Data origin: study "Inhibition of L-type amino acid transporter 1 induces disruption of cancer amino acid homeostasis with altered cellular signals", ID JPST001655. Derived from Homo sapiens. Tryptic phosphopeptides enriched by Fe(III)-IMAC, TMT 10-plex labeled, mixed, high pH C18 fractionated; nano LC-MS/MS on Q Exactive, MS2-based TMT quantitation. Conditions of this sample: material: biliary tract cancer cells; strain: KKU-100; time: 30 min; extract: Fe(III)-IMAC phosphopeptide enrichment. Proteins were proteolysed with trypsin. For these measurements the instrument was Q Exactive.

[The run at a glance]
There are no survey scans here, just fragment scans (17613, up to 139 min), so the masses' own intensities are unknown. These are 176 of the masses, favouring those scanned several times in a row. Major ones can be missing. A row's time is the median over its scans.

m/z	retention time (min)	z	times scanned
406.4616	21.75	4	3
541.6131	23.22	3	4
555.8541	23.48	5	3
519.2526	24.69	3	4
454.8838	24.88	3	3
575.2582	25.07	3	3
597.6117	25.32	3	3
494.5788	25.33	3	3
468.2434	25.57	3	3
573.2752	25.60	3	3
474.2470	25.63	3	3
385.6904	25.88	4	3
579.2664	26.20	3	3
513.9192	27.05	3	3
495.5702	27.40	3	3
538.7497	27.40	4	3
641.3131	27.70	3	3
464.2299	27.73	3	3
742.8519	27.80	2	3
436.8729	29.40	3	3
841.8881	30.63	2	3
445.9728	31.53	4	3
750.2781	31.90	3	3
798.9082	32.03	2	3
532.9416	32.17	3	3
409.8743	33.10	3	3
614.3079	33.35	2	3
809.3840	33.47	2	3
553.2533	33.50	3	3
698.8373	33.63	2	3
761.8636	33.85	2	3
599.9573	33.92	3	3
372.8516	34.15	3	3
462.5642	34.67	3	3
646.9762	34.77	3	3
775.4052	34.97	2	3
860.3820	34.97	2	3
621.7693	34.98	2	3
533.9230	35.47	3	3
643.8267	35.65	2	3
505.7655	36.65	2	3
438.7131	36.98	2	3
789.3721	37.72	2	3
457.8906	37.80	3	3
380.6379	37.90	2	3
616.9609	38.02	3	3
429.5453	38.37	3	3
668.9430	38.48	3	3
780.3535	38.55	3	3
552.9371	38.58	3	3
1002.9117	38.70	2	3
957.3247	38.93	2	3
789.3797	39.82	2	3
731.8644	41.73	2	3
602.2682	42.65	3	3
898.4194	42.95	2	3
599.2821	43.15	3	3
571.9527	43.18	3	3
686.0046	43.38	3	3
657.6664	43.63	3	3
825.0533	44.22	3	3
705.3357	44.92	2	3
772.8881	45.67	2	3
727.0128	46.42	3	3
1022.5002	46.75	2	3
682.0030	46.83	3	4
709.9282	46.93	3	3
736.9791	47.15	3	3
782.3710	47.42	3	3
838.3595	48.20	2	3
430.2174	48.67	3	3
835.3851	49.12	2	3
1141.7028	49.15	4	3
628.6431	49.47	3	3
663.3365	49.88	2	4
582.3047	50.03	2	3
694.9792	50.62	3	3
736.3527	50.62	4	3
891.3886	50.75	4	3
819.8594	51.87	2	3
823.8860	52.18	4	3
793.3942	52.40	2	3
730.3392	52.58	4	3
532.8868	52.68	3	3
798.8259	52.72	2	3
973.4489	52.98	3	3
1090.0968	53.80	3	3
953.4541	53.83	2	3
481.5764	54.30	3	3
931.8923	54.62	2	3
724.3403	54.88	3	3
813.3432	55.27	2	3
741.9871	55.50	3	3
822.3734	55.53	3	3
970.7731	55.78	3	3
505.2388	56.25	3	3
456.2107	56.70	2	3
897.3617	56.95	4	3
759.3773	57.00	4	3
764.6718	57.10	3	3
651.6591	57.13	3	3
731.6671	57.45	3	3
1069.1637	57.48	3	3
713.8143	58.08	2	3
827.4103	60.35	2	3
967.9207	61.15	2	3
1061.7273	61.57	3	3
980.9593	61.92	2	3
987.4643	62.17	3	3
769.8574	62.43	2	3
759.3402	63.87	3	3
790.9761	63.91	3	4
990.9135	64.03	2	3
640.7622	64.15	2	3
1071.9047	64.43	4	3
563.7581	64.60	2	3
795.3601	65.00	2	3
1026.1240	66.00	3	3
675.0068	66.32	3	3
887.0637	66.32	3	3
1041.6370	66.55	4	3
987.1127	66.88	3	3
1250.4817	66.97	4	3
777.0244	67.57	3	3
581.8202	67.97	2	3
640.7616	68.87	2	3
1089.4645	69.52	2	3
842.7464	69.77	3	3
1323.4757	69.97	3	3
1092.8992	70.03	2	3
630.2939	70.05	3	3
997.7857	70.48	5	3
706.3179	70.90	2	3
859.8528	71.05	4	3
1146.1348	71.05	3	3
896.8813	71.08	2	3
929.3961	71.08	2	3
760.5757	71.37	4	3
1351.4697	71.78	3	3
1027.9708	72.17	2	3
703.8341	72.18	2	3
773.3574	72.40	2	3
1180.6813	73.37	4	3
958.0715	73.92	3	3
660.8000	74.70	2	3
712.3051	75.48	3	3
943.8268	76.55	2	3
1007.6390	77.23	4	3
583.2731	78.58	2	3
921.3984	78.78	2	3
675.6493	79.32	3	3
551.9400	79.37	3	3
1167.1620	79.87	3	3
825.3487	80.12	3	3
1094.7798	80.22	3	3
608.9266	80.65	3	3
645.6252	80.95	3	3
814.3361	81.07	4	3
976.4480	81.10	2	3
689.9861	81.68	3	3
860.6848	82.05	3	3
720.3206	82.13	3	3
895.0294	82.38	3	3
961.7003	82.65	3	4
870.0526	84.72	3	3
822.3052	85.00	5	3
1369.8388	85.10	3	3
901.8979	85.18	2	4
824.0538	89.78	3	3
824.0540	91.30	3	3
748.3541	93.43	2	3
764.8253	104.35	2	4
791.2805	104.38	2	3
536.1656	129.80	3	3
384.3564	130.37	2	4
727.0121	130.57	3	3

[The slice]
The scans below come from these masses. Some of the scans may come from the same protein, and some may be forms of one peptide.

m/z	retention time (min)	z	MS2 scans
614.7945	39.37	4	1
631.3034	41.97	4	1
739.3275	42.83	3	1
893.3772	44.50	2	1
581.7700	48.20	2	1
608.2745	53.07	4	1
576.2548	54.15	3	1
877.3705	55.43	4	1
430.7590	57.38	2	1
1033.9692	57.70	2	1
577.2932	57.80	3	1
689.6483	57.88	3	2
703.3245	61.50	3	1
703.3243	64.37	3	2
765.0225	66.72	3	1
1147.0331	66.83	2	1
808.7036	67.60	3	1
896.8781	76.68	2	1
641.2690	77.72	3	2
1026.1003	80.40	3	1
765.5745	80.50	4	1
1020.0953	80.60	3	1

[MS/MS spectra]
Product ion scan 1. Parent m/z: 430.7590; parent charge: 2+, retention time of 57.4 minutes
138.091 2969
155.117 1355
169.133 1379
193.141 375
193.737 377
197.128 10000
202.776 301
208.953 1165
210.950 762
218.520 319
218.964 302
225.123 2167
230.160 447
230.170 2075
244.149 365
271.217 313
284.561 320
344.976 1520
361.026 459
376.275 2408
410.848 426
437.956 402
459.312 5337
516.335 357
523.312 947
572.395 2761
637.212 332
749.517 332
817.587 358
ID: none found

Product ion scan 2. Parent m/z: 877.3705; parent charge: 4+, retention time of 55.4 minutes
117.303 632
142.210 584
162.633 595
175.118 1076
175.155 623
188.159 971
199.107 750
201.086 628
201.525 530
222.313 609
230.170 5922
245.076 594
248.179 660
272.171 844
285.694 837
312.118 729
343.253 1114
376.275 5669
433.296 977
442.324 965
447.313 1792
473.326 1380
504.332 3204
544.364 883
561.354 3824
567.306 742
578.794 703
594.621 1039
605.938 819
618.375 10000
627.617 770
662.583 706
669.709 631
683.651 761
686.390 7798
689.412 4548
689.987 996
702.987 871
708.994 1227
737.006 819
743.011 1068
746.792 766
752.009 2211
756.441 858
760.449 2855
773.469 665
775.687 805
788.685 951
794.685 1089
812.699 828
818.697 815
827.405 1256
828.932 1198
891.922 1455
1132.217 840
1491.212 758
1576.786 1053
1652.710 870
ID: (tmt)-LVEDERS(ph)DREETES(ph)S(ph)EGEEAAAGGGAK(tmt) [very low]; else (tmt)-LVEDERS(ph)DREET(ph)ES(ph)SEGEEAAAGGGAK(tmt) [very low]; else (tmt)-LVEDERS(ph)DREET(ph)ESS(ph)EGEEAAAGGGAK(tmt) [very low]; else (tmt)-LVEDERSDREET(ph)ES(ph)S(ph)EGEEAAAGGGAK(tmt) [very low]
The peaks do not settle the modification site.
Source protein: Ceramide synthase 2 (CERS2, Q96G23), if the peptide is right
Fragment assignments (first sequence): int. EA at 201.086, intact tag at 230.170, int. ED at 245.076, b1 at 343.253, y1 at 376.275, b2 at 442.324, y2 at 447.313, y3 at 504.332, y4 at 561.354, y5 at 618.375, b4 at 686.390, y6 at 689.412, y7 at 760.449

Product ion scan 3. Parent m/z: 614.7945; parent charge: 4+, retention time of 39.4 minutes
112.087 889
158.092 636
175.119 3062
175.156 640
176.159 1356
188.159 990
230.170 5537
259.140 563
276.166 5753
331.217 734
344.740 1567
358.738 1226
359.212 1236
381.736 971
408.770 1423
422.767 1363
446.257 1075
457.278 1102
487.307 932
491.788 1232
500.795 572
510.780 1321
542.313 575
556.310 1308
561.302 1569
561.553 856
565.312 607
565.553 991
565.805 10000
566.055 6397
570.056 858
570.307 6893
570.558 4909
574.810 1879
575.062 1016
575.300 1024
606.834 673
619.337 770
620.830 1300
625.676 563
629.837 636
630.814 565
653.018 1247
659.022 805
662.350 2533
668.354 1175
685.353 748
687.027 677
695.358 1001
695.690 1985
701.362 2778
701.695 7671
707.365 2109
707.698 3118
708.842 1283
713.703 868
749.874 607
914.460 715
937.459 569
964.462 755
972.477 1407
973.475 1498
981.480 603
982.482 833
ID: (tmt)-EK(tmt)QS(ph)S(ph)EEEEK(tmt)ETR [high]
Source protein: Zinc transporter SLC39A7 (SLC39A7, Q92504)
Fragment assignments: Imm-R-NH3 at 112.087, y1-NH3 at 158.092, y1 at 175.119, intact tag at 230.170, y2-NH3 at 259.140, y2 at 276.166, a1 at 331.217, b2^2 at 358.738, b1 at 359.212, y4^2 at 381.736, b3^2 at 422.767, y5^2 at 446.257, b4-H3PO4^2 at 457.278, y6^2 at 510.780, y7^2 at 575.300, y8-H2O^2 at 630.814

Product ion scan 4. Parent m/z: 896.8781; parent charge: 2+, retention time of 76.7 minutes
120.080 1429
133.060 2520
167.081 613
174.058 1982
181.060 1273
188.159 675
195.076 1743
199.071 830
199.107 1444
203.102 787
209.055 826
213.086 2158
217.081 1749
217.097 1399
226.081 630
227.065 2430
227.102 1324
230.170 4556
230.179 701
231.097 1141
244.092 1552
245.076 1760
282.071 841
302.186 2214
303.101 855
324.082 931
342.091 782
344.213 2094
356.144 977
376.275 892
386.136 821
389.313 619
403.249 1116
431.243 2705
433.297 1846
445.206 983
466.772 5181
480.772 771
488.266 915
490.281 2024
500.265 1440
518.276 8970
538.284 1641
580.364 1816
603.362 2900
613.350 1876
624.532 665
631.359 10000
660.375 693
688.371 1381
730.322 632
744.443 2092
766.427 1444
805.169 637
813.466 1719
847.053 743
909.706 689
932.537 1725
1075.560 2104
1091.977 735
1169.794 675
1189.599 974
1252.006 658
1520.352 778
ID: (tmt)-NSSLLS(ph)FDNEDEN [high]
Source protein: Uncharacterized protein KIAA1143 (KIAA1143, Q96AT1)
Fragment assignments: Imm-F at 120.080, y1 at 133.060, intact tag at 230.170, y2-H2O at 244.092, y2-NH3 at 245.076, b1 at 344.213, a2 at 403.249, b2 at 431.243, a3 at 490.281, b3-H2O at 500.265, b3 at 518.276, a4 at 603.362, b4-H2O at 613.350, b4 at 631.359, b5 at 744.443, b6-H3PO4 at 813.466, b8-H3PO4 at 1075.560, b9-H3PO4 at 1189.599

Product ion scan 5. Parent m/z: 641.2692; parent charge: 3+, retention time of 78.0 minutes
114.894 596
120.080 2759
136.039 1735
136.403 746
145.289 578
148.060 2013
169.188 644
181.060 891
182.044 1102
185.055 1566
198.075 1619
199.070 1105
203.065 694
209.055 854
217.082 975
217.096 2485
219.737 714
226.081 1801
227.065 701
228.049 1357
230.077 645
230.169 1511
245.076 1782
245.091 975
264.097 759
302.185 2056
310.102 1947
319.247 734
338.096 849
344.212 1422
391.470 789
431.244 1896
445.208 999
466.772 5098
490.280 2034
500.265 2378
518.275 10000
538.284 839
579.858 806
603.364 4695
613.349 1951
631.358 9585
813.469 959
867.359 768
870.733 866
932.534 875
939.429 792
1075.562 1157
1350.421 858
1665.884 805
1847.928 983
Against scan 4, this peptide measures about 129.04 Da heavier. Recurring here: that scan's b1, b2, b3 and b4.
ID: (tmt)-NSSLLS(ph)FDNEDENE [high]
Source protein: Uncharacterized protein KIAA1143 (KIAA1143, Q96AT1)
Fragment assignments: Imm-F at 120.080, y1 at 148.060, int. DN at 230.077, intact tag at 230.169, y2-NH3 at 245.076, b1 at 344.212, b2 at 431.244, a3 at 490.280, b3-H2O at 500.265, b3 at 518.275, a4 at 603.364, b4-H2O at 613.349, b4 at 631.358, b6-H3PO4 at 813.469, b8-H3PO4 at 1075.562

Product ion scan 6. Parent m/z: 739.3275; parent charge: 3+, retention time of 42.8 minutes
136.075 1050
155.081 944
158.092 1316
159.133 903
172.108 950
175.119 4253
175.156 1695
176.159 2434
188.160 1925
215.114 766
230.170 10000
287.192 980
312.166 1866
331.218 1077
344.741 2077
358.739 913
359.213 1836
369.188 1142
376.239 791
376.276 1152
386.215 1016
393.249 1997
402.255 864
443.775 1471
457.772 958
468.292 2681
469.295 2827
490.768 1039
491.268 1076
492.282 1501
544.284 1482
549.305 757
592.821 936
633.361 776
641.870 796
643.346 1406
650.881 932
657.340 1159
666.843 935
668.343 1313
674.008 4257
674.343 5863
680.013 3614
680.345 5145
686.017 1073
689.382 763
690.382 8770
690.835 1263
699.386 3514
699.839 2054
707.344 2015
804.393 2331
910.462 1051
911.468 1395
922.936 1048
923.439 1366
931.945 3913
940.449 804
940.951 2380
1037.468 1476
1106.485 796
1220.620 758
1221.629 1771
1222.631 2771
ID: (tmt)-EK(tmt)S(ph)ES(ph)GGSEYGTGPGR [fairly high]; else (tmt)-EK(tmt)S(ph)ESGGS(ph)EYGTGPGR [very low]
The peaks do not settle the modification site.
Source protein: Chromodomain-helicase-DNA-binding protein 3 (CHD3, Q12873)
Fragment assignments (first sequence): Imm-Y at 136.075, y1-NH3 at 158.092, y1 at 175.119, y2-NH3 at 215.114, intact tag at 230.170, y3-NH3 at 312.166, a1 at 331.218, b2^2 at 358.739, b1 at 359.213, y4-NH3 at 369.188, y4 at 386.215, b3-H3PO4^2 at 393.249, b4-H3PO4^2 at 457.772, y6 at 544.284, y7 at 707.344, y11 at 1037.468, y12-H3PO4 at 1106.485

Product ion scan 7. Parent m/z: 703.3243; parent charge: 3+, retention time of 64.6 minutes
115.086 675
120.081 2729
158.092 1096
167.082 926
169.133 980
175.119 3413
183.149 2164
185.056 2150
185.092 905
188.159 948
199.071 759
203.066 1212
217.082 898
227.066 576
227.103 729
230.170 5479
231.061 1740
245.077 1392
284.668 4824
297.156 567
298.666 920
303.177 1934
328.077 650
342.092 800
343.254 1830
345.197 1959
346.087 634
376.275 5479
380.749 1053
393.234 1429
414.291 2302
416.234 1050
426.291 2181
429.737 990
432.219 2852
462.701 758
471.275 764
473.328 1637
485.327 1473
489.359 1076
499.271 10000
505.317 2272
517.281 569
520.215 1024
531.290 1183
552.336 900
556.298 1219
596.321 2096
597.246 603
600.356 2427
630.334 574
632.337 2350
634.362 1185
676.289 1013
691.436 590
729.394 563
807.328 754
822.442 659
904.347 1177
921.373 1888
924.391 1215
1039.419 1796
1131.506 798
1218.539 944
ID: (tmt)-DAT(ph)PPVSPINMEDQER [fairly high]
Source protein: Transcription factor JunB (JUNB, P17275)
Fragment assignments: y1-NH3 at 158.092, y1 at 175.119, intact tag at 230.170, b1 at 345.197, b2 at 416.234, y3 at 432.219, b3-H3PO4 at 499.271, b4-H3PO4 at 596.321, b3 at 597.246, y5 at 676.289, y6 at 807.328, y7-NH3 at 904.347, y7 at 921.373, y9 at 1131.506, y10 at 1218.539

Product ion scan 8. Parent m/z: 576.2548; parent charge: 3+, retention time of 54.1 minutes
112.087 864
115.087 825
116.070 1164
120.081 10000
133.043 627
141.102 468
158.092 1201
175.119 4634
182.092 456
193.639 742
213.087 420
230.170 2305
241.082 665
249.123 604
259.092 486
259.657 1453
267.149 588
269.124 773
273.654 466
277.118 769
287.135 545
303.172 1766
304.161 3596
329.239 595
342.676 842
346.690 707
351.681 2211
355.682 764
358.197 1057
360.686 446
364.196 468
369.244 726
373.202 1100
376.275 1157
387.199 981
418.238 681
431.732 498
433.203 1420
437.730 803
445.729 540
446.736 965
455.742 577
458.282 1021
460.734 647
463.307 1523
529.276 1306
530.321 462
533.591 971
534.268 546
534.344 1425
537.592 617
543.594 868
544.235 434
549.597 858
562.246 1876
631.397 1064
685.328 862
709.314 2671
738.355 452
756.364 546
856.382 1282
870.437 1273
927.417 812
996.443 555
ID: (tmt)-RC(cam)SS(ph)AFFEEER [fairly high]; else (tmt)-RC(cam)S(ph)SAFFEEER [very low]
The peaks do not settle the modification site.
Source protein: Protein lin-9 homolog (LIN9, Q5TKA1)
Fragment assignments (first sequence): Imm-R-NH3 at 112.087, Imm-F at 120.081, Imm-C(cam) at 133.043, y1-NH3 at 158.092, y1 at 175.119, b1^2 at 193.639, intact tag at 230.170, int. EE-H2O at 241.082, int. FE-CO at 249.123, int. EE at 259.092, b2^2 at 273.654, int. FE at 277.118, y2-NH3 at 287.135, y2 at 304.161, b4-H3PO4^2 at 351.681, b5-H3PO4^2 at 387.199, y3 at 433.203, b6-H3PO4^2 at 460.734, b2-NH3 at 529.276, b7-H3PO4^2 at 534.268, prec-H3PO4^3 at 543.594, y4-H2O at 544.235, y4 at 562.246, y5 at 709.314, y6 at 856.382, y7 at 927.417, y8-H3PO4 at 996.443

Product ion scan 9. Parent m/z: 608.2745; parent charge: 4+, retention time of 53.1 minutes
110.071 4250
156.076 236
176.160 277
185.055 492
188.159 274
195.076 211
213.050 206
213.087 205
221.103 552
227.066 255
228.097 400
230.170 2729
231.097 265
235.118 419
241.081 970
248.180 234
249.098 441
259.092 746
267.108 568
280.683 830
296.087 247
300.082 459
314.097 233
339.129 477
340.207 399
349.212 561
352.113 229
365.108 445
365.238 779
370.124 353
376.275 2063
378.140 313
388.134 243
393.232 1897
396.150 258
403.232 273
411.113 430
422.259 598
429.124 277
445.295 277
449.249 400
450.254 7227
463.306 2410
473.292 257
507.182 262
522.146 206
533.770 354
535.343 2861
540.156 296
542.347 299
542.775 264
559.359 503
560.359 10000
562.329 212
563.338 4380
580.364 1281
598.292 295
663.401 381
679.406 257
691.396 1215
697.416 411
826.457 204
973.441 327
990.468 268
ID: (tmt)-YGLQDS(ph)DEEEEEHPSK(tmt) [high]
Source protein: Nuclear pore complex protein Nup98-Nup96 (NUP98, P52948)
Fragment assignments: Imm-H at 110.071, intact tag at 230.170, int. EE-CO at 231.097, int. HP at 235.118, int. EE-H2O at 241.081, int. EH-H2O at 249.098, int. EE at 259.092, int. EH at 267.108, y3^2 at 280.683, y4-H2O^2 at 340.207, y4^2 at 349.212, a1 at 365.238, int. EEE-H2O at 370.124, y1 at 376.275, int. EEH-H2O at 378.140, int. EEE at 388.134, b1 at 393.232, int. EEH at 396.150, a2 at 422.259, y2-H2O at 445.295, b2 at 450.254, y2 at 463.306, y7-H2O^2 at 533.770, a3 at 535.343, y3-H2O at 542.347, y7^2 at 542.775, y3 at 560.359, b3 at 563.338, y8-H2O^2 at 598.292, a4 at 663.401, y4-H2O at 679.406, b4 at 691.396, y4 at 697.416, y5 at 826.457, b7-H3PO4 at 990.468

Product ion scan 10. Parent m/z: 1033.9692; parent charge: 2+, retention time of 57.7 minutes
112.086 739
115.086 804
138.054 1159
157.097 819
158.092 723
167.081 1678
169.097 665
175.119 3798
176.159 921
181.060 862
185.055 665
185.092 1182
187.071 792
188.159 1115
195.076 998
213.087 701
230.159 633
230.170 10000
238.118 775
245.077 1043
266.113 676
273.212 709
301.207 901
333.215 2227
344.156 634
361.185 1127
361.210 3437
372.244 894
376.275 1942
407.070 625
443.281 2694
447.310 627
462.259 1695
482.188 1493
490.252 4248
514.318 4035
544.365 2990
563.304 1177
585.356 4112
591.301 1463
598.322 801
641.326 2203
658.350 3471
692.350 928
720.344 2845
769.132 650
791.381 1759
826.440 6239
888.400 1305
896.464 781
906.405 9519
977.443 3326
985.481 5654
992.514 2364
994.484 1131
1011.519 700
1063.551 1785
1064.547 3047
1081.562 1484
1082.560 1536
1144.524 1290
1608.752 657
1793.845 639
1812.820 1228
ID: (tmt)-METEADAPS(ph)PAPSLGER [high]
Source protein: Chromodomain-helicase-DNA-binding protein 3 (CHD3, Q12873)
Fragment assignments: Imm-R-NH3 at 112.086, int. PS-CO at 157.097, y1-NH3 at 158.092, int. PS-H2O at 167.081, int. AP at 169.097, y1 at 175.119, int. PS at 185.092, int. AD at 187.071, intact tag at 230.170, a1 at 333.215, y3-NH3 at 344.156, y3 at 361.185, b1 at 361.210, a2 at 462.259, b2 at 490.252, a3 at 563.304, b3 at 591.301, y6-NH3 at 641.326, y6 at 658.350, a4 at 692.350, b4 at 720.344, b5 at 791.381, y8 at 826.440, b6-H2O at 888.400, b6 at 906.405, b7 at 977.443, y10-H3PO4 at 992.514, y11-H3PO4 at 1063.551

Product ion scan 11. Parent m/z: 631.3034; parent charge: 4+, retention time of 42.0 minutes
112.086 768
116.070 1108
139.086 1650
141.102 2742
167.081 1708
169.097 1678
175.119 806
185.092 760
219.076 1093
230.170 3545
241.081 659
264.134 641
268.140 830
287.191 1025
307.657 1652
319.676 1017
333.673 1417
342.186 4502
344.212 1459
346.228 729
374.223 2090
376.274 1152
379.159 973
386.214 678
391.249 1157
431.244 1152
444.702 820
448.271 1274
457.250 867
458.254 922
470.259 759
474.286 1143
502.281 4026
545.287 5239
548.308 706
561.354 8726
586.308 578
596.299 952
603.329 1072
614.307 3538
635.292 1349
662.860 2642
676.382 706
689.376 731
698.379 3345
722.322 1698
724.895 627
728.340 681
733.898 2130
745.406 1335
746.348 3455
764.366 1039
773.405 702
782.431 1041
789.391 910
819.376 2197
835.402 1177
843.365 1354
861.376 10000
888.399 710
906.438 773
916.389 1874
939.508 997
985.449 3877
ID: no confident match

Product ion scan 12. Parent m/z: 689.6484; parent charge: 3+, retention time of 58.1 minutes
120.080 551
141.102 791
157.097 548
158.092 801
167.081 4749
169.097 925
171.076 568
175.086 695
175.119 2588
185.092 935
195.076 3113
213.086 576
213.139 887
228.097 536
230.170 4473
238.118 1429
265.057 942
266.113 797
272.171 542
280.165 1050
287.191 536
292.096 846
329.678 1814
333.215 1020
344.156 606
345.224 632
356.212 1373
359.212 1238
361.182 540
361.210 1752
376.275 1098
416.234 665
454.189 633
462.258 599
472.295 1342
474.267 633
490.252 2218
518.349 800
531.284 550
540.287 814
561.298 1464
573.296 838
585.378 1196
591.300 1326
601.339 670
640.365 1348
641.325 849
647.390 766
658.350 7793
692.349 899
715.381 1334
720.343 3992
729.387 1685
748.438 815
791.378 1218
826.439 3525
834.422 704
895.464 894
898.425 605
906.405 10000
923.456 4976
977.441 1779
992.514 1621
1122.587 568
Same neutral mass as scan 10, in a different charge state and at about the same time. Recurring here: that scan's b4, b5, b6, b7, y1, y3, y6 and y8.
ID: (tmt)-METEADAPS(ph)PAPSLGER [high]
Source protein: Chromodomain-helicase-DNA-binding protein 3 (CHD3, Q12873)
Fragment assignments: int. AP-CO at 141.102, int. PS-CO at 157.097, y1-NH3 at 158.092, int. PS-H2O at 167.081, int. AP at 169.097, y1 at 175.119, int. PS at 185.092, intact tag at 230.170, int. PS(ph) at 265.057, y6^2 at 329.678, a1 at 333.215, y3-NH3 at 344.156, y3 at 361.182, b1 at 361.210, a2 at 462.258, y4 at 474.267, b2 at 490.252, y5 at 561.298, b3 at 591.300, y6-NH3 at 641.325, y6 at 658.350, a4 at 692.349, b4 at 720.343, y7 at 729.387, b5 at 791.378, y8 at 826.439, y9-H3PO4 at 895.464, b6 at 906.405, b7 at 977.441, y10-H3PO4 at 992.514

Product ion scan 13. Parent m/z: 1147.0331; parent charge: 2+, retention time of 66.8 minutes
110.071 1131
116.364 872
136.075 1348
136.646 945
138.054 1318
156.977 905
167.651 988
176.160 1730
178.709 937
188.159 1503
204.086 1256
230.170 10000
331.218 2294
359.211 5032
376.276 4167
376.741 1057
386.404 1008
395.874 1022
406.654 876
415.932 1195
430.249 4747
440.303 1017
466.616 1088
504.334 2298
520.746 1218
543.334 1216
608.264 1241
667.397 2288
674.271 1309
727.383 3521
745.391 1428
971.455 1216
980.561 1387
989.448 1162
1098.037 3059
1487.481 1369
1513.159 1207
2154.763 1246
ID: (tmt)-EAIS(ph)DEDEDEALYQK(tmt) [high]
Source protein: Transport and Golgi organization protein 6 homolog (TANGO6, Q9C0B7)
Fragment assignments: Imm-Y at 136.075, intact tag at 230.170, a1 at 331.218, b1 at 359.211, y1 at 376.276, b2 at 430.249, y2 at 504.334, b3 at 543.334, y3 at 667.397, b5-H3PO4 at 727.383, b7-H3PO4 at 971.455, y6 at 980.561, prec-H3PO4^2 at 1098.037

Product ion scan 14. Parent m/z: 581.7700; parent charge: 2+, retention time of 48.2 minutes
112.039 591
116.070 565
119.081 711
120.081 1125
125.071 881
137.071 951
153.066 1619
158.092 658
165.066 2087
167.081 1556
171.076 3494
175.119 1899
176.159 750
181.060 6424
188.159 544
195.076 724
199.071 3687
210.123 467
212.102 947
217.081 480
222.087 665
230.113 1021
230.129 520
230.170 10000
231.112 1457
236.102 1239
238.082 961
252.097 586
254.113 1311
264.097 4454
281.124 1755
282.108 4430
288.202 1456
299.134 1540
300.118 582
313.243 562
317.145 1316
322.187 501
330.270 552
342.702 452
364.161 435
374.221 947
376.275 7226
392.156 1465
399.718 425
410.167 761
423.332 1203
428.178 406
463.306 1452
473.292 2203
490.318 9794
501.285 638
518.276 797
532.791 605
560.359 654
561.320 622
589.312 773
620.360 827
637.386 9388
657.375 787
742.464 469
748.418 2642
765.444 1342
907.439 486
ID: (ac)-S(ph)STQFNK(tmt) [medium]; else (ac)-SS(ph)TQFNK(tmt) [very low]; else (ac)-SST(ph)QFNK(tmt) [very low]
The peaks do not settle the modification site.
Source protein: Calponin-2 (CNN2, Q99439)
Fragment assignments (first sequence): Imm-F at 120.081, b2-H3PO4 at 199.071, intact tag at 230.170, int. STQ-H2O at 299.134, b3-H3PO4 at 300.118, int. STQ at 317.145, y1 at 376.275, b4-H3PO4 at 428.178, y2-NH3 at 473.292, y2 at 490.318, prec-H3PO4^2 at 532.791, y3-NH3 at 620.360, y3 at 637.386, y4-NH3 at 748.418, y4 at 765.444

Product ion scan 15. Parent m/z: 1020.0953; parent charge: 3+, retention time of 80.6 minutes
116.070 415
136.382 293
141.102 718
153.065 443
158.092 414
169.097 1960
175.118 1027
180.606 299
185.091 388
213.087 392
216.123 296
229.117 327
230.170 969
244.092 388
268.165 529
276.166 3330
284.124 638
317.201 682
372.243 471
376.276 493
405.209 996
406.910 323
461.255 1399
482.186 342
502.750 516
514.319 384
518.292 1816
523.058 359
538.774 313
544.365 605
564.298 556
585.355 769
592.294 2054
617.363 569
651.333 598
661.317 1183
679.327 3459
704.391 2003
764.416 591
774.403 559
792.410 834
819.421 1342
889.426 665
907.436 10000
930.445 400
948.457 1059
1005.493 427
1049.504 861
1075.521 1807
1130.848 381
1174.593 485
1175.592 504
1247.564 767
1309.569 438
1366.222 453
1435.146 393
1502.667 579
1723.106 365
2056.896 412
ID: (tmt)-SGSMSLDPAVADGS(ph)ES(ph)ETEDSVLETR [fairly high]
Source protein: Ecotropic viral integration site 5 protein homolog (EVI5, O60447)
Fragment assignments: int. PA-CO at 141.102, y1-NH3 at 158.092, int. PA at 169.097, y1 at 175.118, int. DP-CO at 185.091, int. DP at 213.087, int. LD at 229.117, intact tag at 230.170, int. ADG at 244.092, int. PAV at 268.165, y2 at 276.166, int. DPA at 284.124, b1 at 317.201, y3 at 405.209, b3 at 461.255, y4 at 518.292, a4 at 564.298, b4 at 592.294, y5 at 617.363, a5 at 651.333, b5-H2O at 661.317, b5 at 679.327, y6 at 704.391, a6 at 764.416, b6-H2O at 774.403, b6 at 792.410, y7 at 819.421, b7-H2O at 889.426, b7 at 907.436, y8-H2O at 930.445, y8 at 948.457, y9 at 1049.504, b9 at 1075.521, b10 at 1174.593, b10 isotope at 1175.592, y11-H3PO4 at 1247.564

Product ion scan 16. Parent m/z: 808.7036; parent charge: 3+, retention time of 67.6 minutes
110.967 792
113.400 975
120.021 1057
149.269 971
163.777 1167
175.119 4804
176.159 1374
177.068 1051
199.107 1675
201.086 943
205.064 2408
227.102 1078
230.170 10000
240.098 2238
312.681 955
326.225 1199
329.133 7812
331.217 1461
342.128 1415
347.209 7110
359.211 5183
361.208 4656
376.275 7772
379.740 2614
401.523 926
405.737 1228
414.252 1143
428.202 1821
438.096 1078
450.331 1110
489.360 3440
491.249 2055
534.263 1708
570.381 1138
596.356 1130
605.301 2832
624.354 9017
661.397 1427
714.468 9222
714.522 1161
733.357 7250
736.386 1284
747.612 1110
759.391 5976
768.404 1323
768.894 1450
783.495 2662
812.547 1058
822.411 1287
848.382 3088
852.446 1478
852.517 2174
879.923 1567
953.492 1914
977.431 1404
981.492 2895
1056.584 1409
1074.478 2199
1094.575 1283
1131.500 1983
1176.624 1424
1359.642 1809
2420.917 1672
ID: (tmt)-EPVS(ph)PMELTGPEDGAASSGAGR [high]
Source protein: Lysine-specific demethylase 4B (KDM4B, O94953)
Fragment assignments: y1 at 175.119, intact tag at 230.170, a1 at 331.217, int. PED at 342.128, b1 at 359.211, y6 at 534.263, y7 at 605.301, b4-H3PO4 at 624.354, y9 at 733.357, y10 at 848.382, b6-H3PO4 at 852.446, y11 at 977.431, b7-H3PO4 at 981.492, y12 at 1074.478, b8-H3PO4 at 1094.575, y13 at 1131.500

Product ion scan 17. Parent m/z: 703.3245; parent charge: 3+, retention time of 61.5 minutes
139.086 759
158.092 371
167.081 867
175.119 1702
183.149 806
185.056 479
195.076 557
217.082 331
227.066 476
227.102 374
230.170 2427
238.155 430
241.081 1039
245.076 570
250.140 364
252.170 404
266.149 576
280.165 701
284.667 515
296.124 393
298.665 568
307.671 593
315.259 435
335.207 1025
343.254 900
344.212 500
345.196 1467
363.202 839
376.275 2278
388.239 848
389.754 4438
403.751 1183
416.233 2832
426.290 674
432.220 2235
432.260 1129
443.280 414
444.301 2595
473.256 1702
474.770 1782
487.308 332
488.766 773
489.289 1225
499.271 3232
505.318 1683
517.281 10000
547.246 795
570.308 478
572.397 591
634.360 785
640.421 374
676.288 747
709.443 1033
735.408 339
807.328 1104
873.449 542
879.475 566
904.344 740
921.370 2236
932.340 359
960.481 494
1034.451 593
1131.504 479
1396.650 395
Same precursor as scan 7, but 3 min earlier. A modification may sit on another residue here, which would move the fragments between the two sites. Recurring here: scan 7's b1, b2, y1, y3, y5, y6, y7 and y9.
ID: (tmt)-DATPPVS(ph)PINMEDQER [high]
Source protein: Transcription factor JunB (JUNB, P17275)
Fragment assignments: y1-NH3 at 158.092, y1 at 175.119, int. ED-CO at 217.082, int. ED-H2O at 227.066, intact tag at 230.170, int. ED at 245.076, b1 at 345.196, a2 at 388.239, b2 at 416.233, y3 at 432.220, a3 at 489.289, b3-H2O at 499.271, b3 at 517.281, y4 at 547.246, y5 at 676.288, y6 at 807.328, b7-H3PO4 at 879.475, y7-NH3 at 904.344, y7 at 921.370, y8 at 1034.451, y9 at 1131.504, y12-H3PO4 at 1396.650

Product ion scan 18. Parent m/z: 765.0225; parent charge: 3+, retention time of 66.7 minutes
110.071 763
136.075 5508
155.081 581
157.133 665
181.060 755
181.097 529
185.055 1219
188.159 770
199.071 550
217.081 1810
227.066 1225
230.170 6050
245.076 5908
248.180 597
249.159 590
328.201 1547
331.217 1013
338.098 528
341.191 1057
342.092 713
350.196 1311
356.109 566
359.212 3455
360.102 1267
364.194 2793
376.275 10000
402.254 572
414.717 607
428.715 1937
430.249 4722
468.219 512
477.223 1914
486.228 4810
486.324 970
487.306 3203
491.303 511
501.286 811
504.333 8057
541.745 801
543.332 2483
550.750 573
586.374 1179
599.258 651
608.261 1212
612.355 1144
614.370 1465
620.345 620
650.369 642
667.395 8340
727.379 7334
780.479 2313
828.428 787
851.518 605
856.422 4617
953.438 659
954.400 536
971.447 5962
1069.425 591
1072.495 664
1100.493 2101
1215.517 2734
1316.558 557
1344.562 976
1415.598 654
Same neutral mass as scan 13, at another charge and at about the same time. The peaks in common include scan 13's b1, b2, b3, y1, y2 and y3.
ID: (tmt)-EAIS(ph)DEDEDEALYQK(tmt) [high]
Source protein: Transport and Golgi organization protein 6 homolog (TANGO6, Q9C0B7)
Fragment assignments: Imm-Y at 136.075, int. DE-CO at 217.081, int. DE-H2O at 227.066, intact tag at 230.170, int. DE at 245.076, a1 at 331.217, int. DED-H2O at 342.092, b1 at 359.212, int. DED at 360.102, y1 at 376.275, a2 at 402.254, b2 at 430.249, y2-H2O at 486.324, y2-NH3 at 487.306, y2 at 504.333, b3 at 543.332, b4-H3PO4 at 612.355, y3-NH3 at 650.369, y3 at 667.395, b5-H3PO4 at 727.379, y4 at 780.479, y5 at 851.518, b6-H3PO4 at 856.422, b6 at 954.400, b7-H3PO4 at 971.447, b7 at 1069.425, b8-H3PO4 at 1100.493, b9-H3PO4 at 1215.517, b10-H3PO4 at 1344.562, b11-H3PO4 at 1415.598

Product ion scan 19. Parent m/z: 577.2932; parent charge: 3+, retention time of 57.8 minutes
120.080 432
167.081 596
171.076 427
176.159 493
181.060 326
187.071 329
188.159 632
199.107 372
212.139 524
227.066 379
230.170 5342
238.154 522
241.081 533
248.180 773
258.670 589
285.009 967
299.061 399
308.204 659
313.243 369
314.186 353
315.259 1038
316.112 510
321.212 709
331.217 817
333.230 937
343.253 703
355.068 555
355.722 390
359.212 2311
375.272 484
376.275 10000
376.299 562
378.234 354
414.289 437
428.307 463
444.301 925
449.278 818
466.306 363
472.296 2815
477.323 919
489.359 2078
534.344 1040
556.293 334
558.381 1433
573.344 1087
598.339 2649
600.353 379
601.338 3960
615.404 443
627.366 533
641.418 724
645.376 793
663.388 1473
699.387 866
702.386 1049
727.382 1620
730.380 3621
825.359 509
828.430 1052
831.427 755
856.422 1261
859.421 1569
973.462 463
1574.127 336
ID: (tmt)-ELEEENTS(ph)LK(tmt) [fairly high]; else (tmt)-ELEEENT(ph)SLK(tmt) [very low]
The peaks do not settle the modification site.
Source protein: Pericentrin (PCNT, O95613)
Fragment assignments (first sequence): intact tag at 230.170, a1 at 331.217, b1 at 359.212, y1 at 376.275, a2 at 444.301, b2 at 472.296, y2 at 489.359, y3-H3PO4 at 558.381, a3 at 573.344, b3 at 601.338, a4 at 702.386, b4 at 730.380, a5 at 831.427, b5 at 859.421, b6 at 973.462

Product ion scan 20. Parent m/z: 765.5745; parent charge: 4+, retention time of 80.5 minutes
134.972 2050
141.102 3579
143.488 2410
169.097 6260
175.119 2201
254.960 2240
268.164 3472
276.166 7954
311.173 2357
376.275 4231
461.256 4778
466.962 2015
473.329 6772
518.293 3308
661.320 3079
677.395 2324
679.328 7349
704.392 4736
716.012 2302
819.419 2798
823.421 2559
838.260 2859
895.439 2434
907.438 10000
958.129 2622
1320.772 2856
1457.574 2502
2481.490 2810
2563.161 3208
ID: (tmt)-SGSMSLDPAVADGSES(ph)ET(ph)EDSVLETR isolated at M+1 [very low]; else (tmt)-SGSMSLDPAVADGS(ph)ES(ph)ETEDSVLETR isolated at M+1 [very low]; else (tmt)-SGSMSLDPAVADGS(ph)ESET(ph)EDSVLETR isolated at M+1 [very low]
The peaks do not settle the modification site.
Source protein: Ecotropic viral integration site 5 protein homolog (EVI5, O60447)
Fragment assignments (first sequence): int. PA-CO at 141.102, int. PA at 169.097, y1 at 175.119, int. PAV at 268.164, y2 at 276.166, b3 at 461.256, y4 at 518.293, b5-H2O at 661.320, b5 at 679.328, y6 at 704.392, y7 at 819.419, b7 at 907.438

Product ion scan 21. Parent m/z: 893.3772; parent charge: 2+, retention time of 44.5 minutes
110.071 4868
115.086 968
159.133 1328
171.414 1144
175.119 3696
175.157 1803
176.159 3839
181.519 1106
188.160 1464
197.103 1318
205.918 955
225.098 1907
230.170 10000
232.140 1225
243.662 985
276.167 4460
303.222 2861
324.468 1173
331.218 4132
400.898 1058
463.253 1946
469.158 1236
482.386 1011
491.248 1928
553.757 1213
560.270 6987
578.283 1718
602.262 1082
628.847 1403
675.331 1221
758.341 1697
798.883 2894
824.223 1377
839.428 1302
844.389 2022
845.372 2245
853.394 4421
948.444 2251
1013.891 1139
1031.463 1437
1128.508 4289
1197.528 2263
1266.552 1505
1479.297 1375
ID: (tmt)-TC(cam)S(ph)PWSHSEETR [high]
Source protein: Uncharacterized protein KIAA0232 (KIAA0232, Q92628)
Fragment assignments: Imm-H at 110.071, y1 at 175.119, int. SH-CO at 197.103, int. SH at 225.098, intact tag at 230.170, y2 at 276.167, a1 at 303.222, b1 at 331.218, a2 at 463.253, b2 at 491.248, b3-H3PO4 at 560.270, y6 at 758.341, prec-H3PO4^2 at 844.389, y7 at 845.372, y8 at 1031.463, y9 at 1128.508, y10-H3PO4 at 1197.528

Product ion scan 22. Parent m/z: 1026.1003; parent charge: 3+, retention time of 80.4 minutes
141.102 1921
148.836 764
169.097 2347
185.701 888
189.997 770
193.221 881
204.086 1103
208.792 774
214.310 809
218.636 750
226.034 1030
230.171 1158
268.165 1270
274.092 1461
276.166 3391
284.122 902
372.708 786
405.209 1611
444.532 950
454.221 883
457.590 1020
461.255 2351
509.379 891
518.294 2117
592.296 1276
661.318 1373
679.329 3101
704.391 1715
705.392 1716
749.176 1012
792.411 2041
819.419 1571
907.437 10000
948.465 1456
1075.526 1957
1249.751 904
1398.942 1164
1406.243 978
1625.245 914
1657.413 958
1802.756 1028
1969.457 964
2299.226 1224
ID: (tmt)-SGSM(ox)S(ph)LDPAVADGSES(ph)ETEDSVLETR isolated at M+2 [very low]; else (tmt)-SGSM(ox)S(ph)LDPAVADGSESET(ph)EDSVLETR isolated at M+2 [very low]; else (tmt)-SGSM(ox)S(ph)LDPAVADGS(ph)ESETEDSVLETR isolated at M+2 [very low]; else (tmt)-SGSM(ox)SLDPAVADGSES(ph)ET(ph)EDSVLETR isolated at M+2 [very low]
The peaks do not settle the modification site.
Source protein: Ecotropic viral integration site 5 protein homolog (EVI5, O60447), if the peptide is right
Fragment assignments (first sequence): intact tag at 230.171, int. PAV at 268.165, y2 at 276.166, int. DPA at 284.122, y3 at 405.209, b3 at 461.255, y4 at 518.294, y6 at 704.391, y6 isotope at 705.392, y7 at 819.419, y8 at 948.465

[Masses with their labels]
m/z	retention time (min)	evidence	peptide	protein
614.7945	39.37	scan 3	(tmt)-EK(tmt)QS(ph)S(ph)EEEEK(tmt)ETR	SLC39A7
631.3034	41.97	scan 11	unknown	-
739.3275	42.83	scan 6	(tmt)-EK(tmt)S(ph)ES(ph)GGSEYGTGPGR (site uncertain)	CHD3
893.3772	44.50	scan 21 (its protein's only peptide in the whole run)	(tmt)-TC(cam)S(ph)PWSHSEETR	KIAA0232 (rests on one peptide)
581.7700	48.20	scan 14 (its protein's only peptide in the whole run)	(ac)-S(ph)STQFNK(tmt) (site uncertain)	CNN2 (rests on one peptide)
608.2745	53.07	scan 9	(tmt)-YGLQDS(ph)DEEEEEHPSK(tmt)	NUP98
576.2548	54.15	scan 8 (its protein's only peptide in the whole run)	(tmt)-RC(cam)SS(ph)AFFEEER (site uncertain)	LIN9 (rests on one peptide)
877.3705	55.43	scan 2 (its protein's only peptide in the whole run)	(tmt)-LVEDERS(ph)DREETES(ph)S(ph)EGEEAAAGGGAK(tmt) (only a guess)	CERS2, if the peptide is right (rests on one peptide)
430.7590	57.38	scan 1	unknown	-
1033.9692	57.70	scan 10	(tmt)-METEADAPS(ph)PAPSLGER	CHD3
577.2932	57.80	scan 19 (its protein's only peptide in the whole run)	(tmt)-ELEEENTS(ph)LK(tmt) (site uncertain)	PCNT (rests on one peptide)
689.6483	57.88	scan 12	(tmt)-METEADAPS(ph)PAPSLGER	CHD3
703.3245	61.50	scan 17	(tmt)-DATPPVS(ph)PINMEDQER	JUNB
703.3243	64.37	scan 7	(tmt)-DAT(ph)PPVSPINMEDQER	JUNB
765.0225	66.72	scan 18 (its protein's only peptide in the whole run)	(tmt)-EAIS(ph)DEDEDEALYQK(tmt)	TANGO6 (rests on one peptide)
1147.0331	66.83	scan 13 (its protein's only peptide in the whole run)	(tmt)-EAIS(ph)DEDEDEALYQK(tmt)	TANGO6 (rests on one peptide)
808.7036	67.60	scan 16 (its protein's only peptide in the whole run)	(tmt)-EPVS(ph)PMELTGPEDGAASSGAGR	KDM4B (rests on one peptide)
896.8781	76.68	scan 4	(tmt)-NSSLLS(ph)FDNEDEN	KIAA1143
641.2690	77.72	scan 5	(tmt)-NSSLLS(ph)FDNEDENE	KIAA1143
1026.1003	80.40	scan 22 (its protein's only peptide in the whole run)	(tmt)-SGSM(ox)S(ph)LDPAVADGSES(ph)ETEDSVLETR isolated at M+2 (only a guess)	EVI5, if the peptide is right (rests on one peptide)
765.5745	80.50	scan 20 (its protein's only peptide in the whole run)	(tmt)-SGSMSLDPAVADGSES(ph)ET(ph)EDSVLETR isolated at M+1 (site uncertain)	EVI5 (rests on one peptide)
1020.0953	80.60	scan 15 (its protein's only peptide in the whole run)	(tmt)-SGSMSLDPAVADGS(ph)ES(ph)ETEDSVLETR	EVI5 (rests on one peptide)

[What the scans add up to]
- Scans 4 and 5: 2 peptides of Uncharacterized protein KIAA1143 (KIAA1143, Q96AT1). These scans cover residues 141-154 of its 154 residues.
- Scans 6, 10 and 12: 2 peptides of Chromodomain-helicase-DNA-binding protein 3 (CHD3, Q12873). These scans cover residues 86-101 and 1593-1609 of its 2000 residues.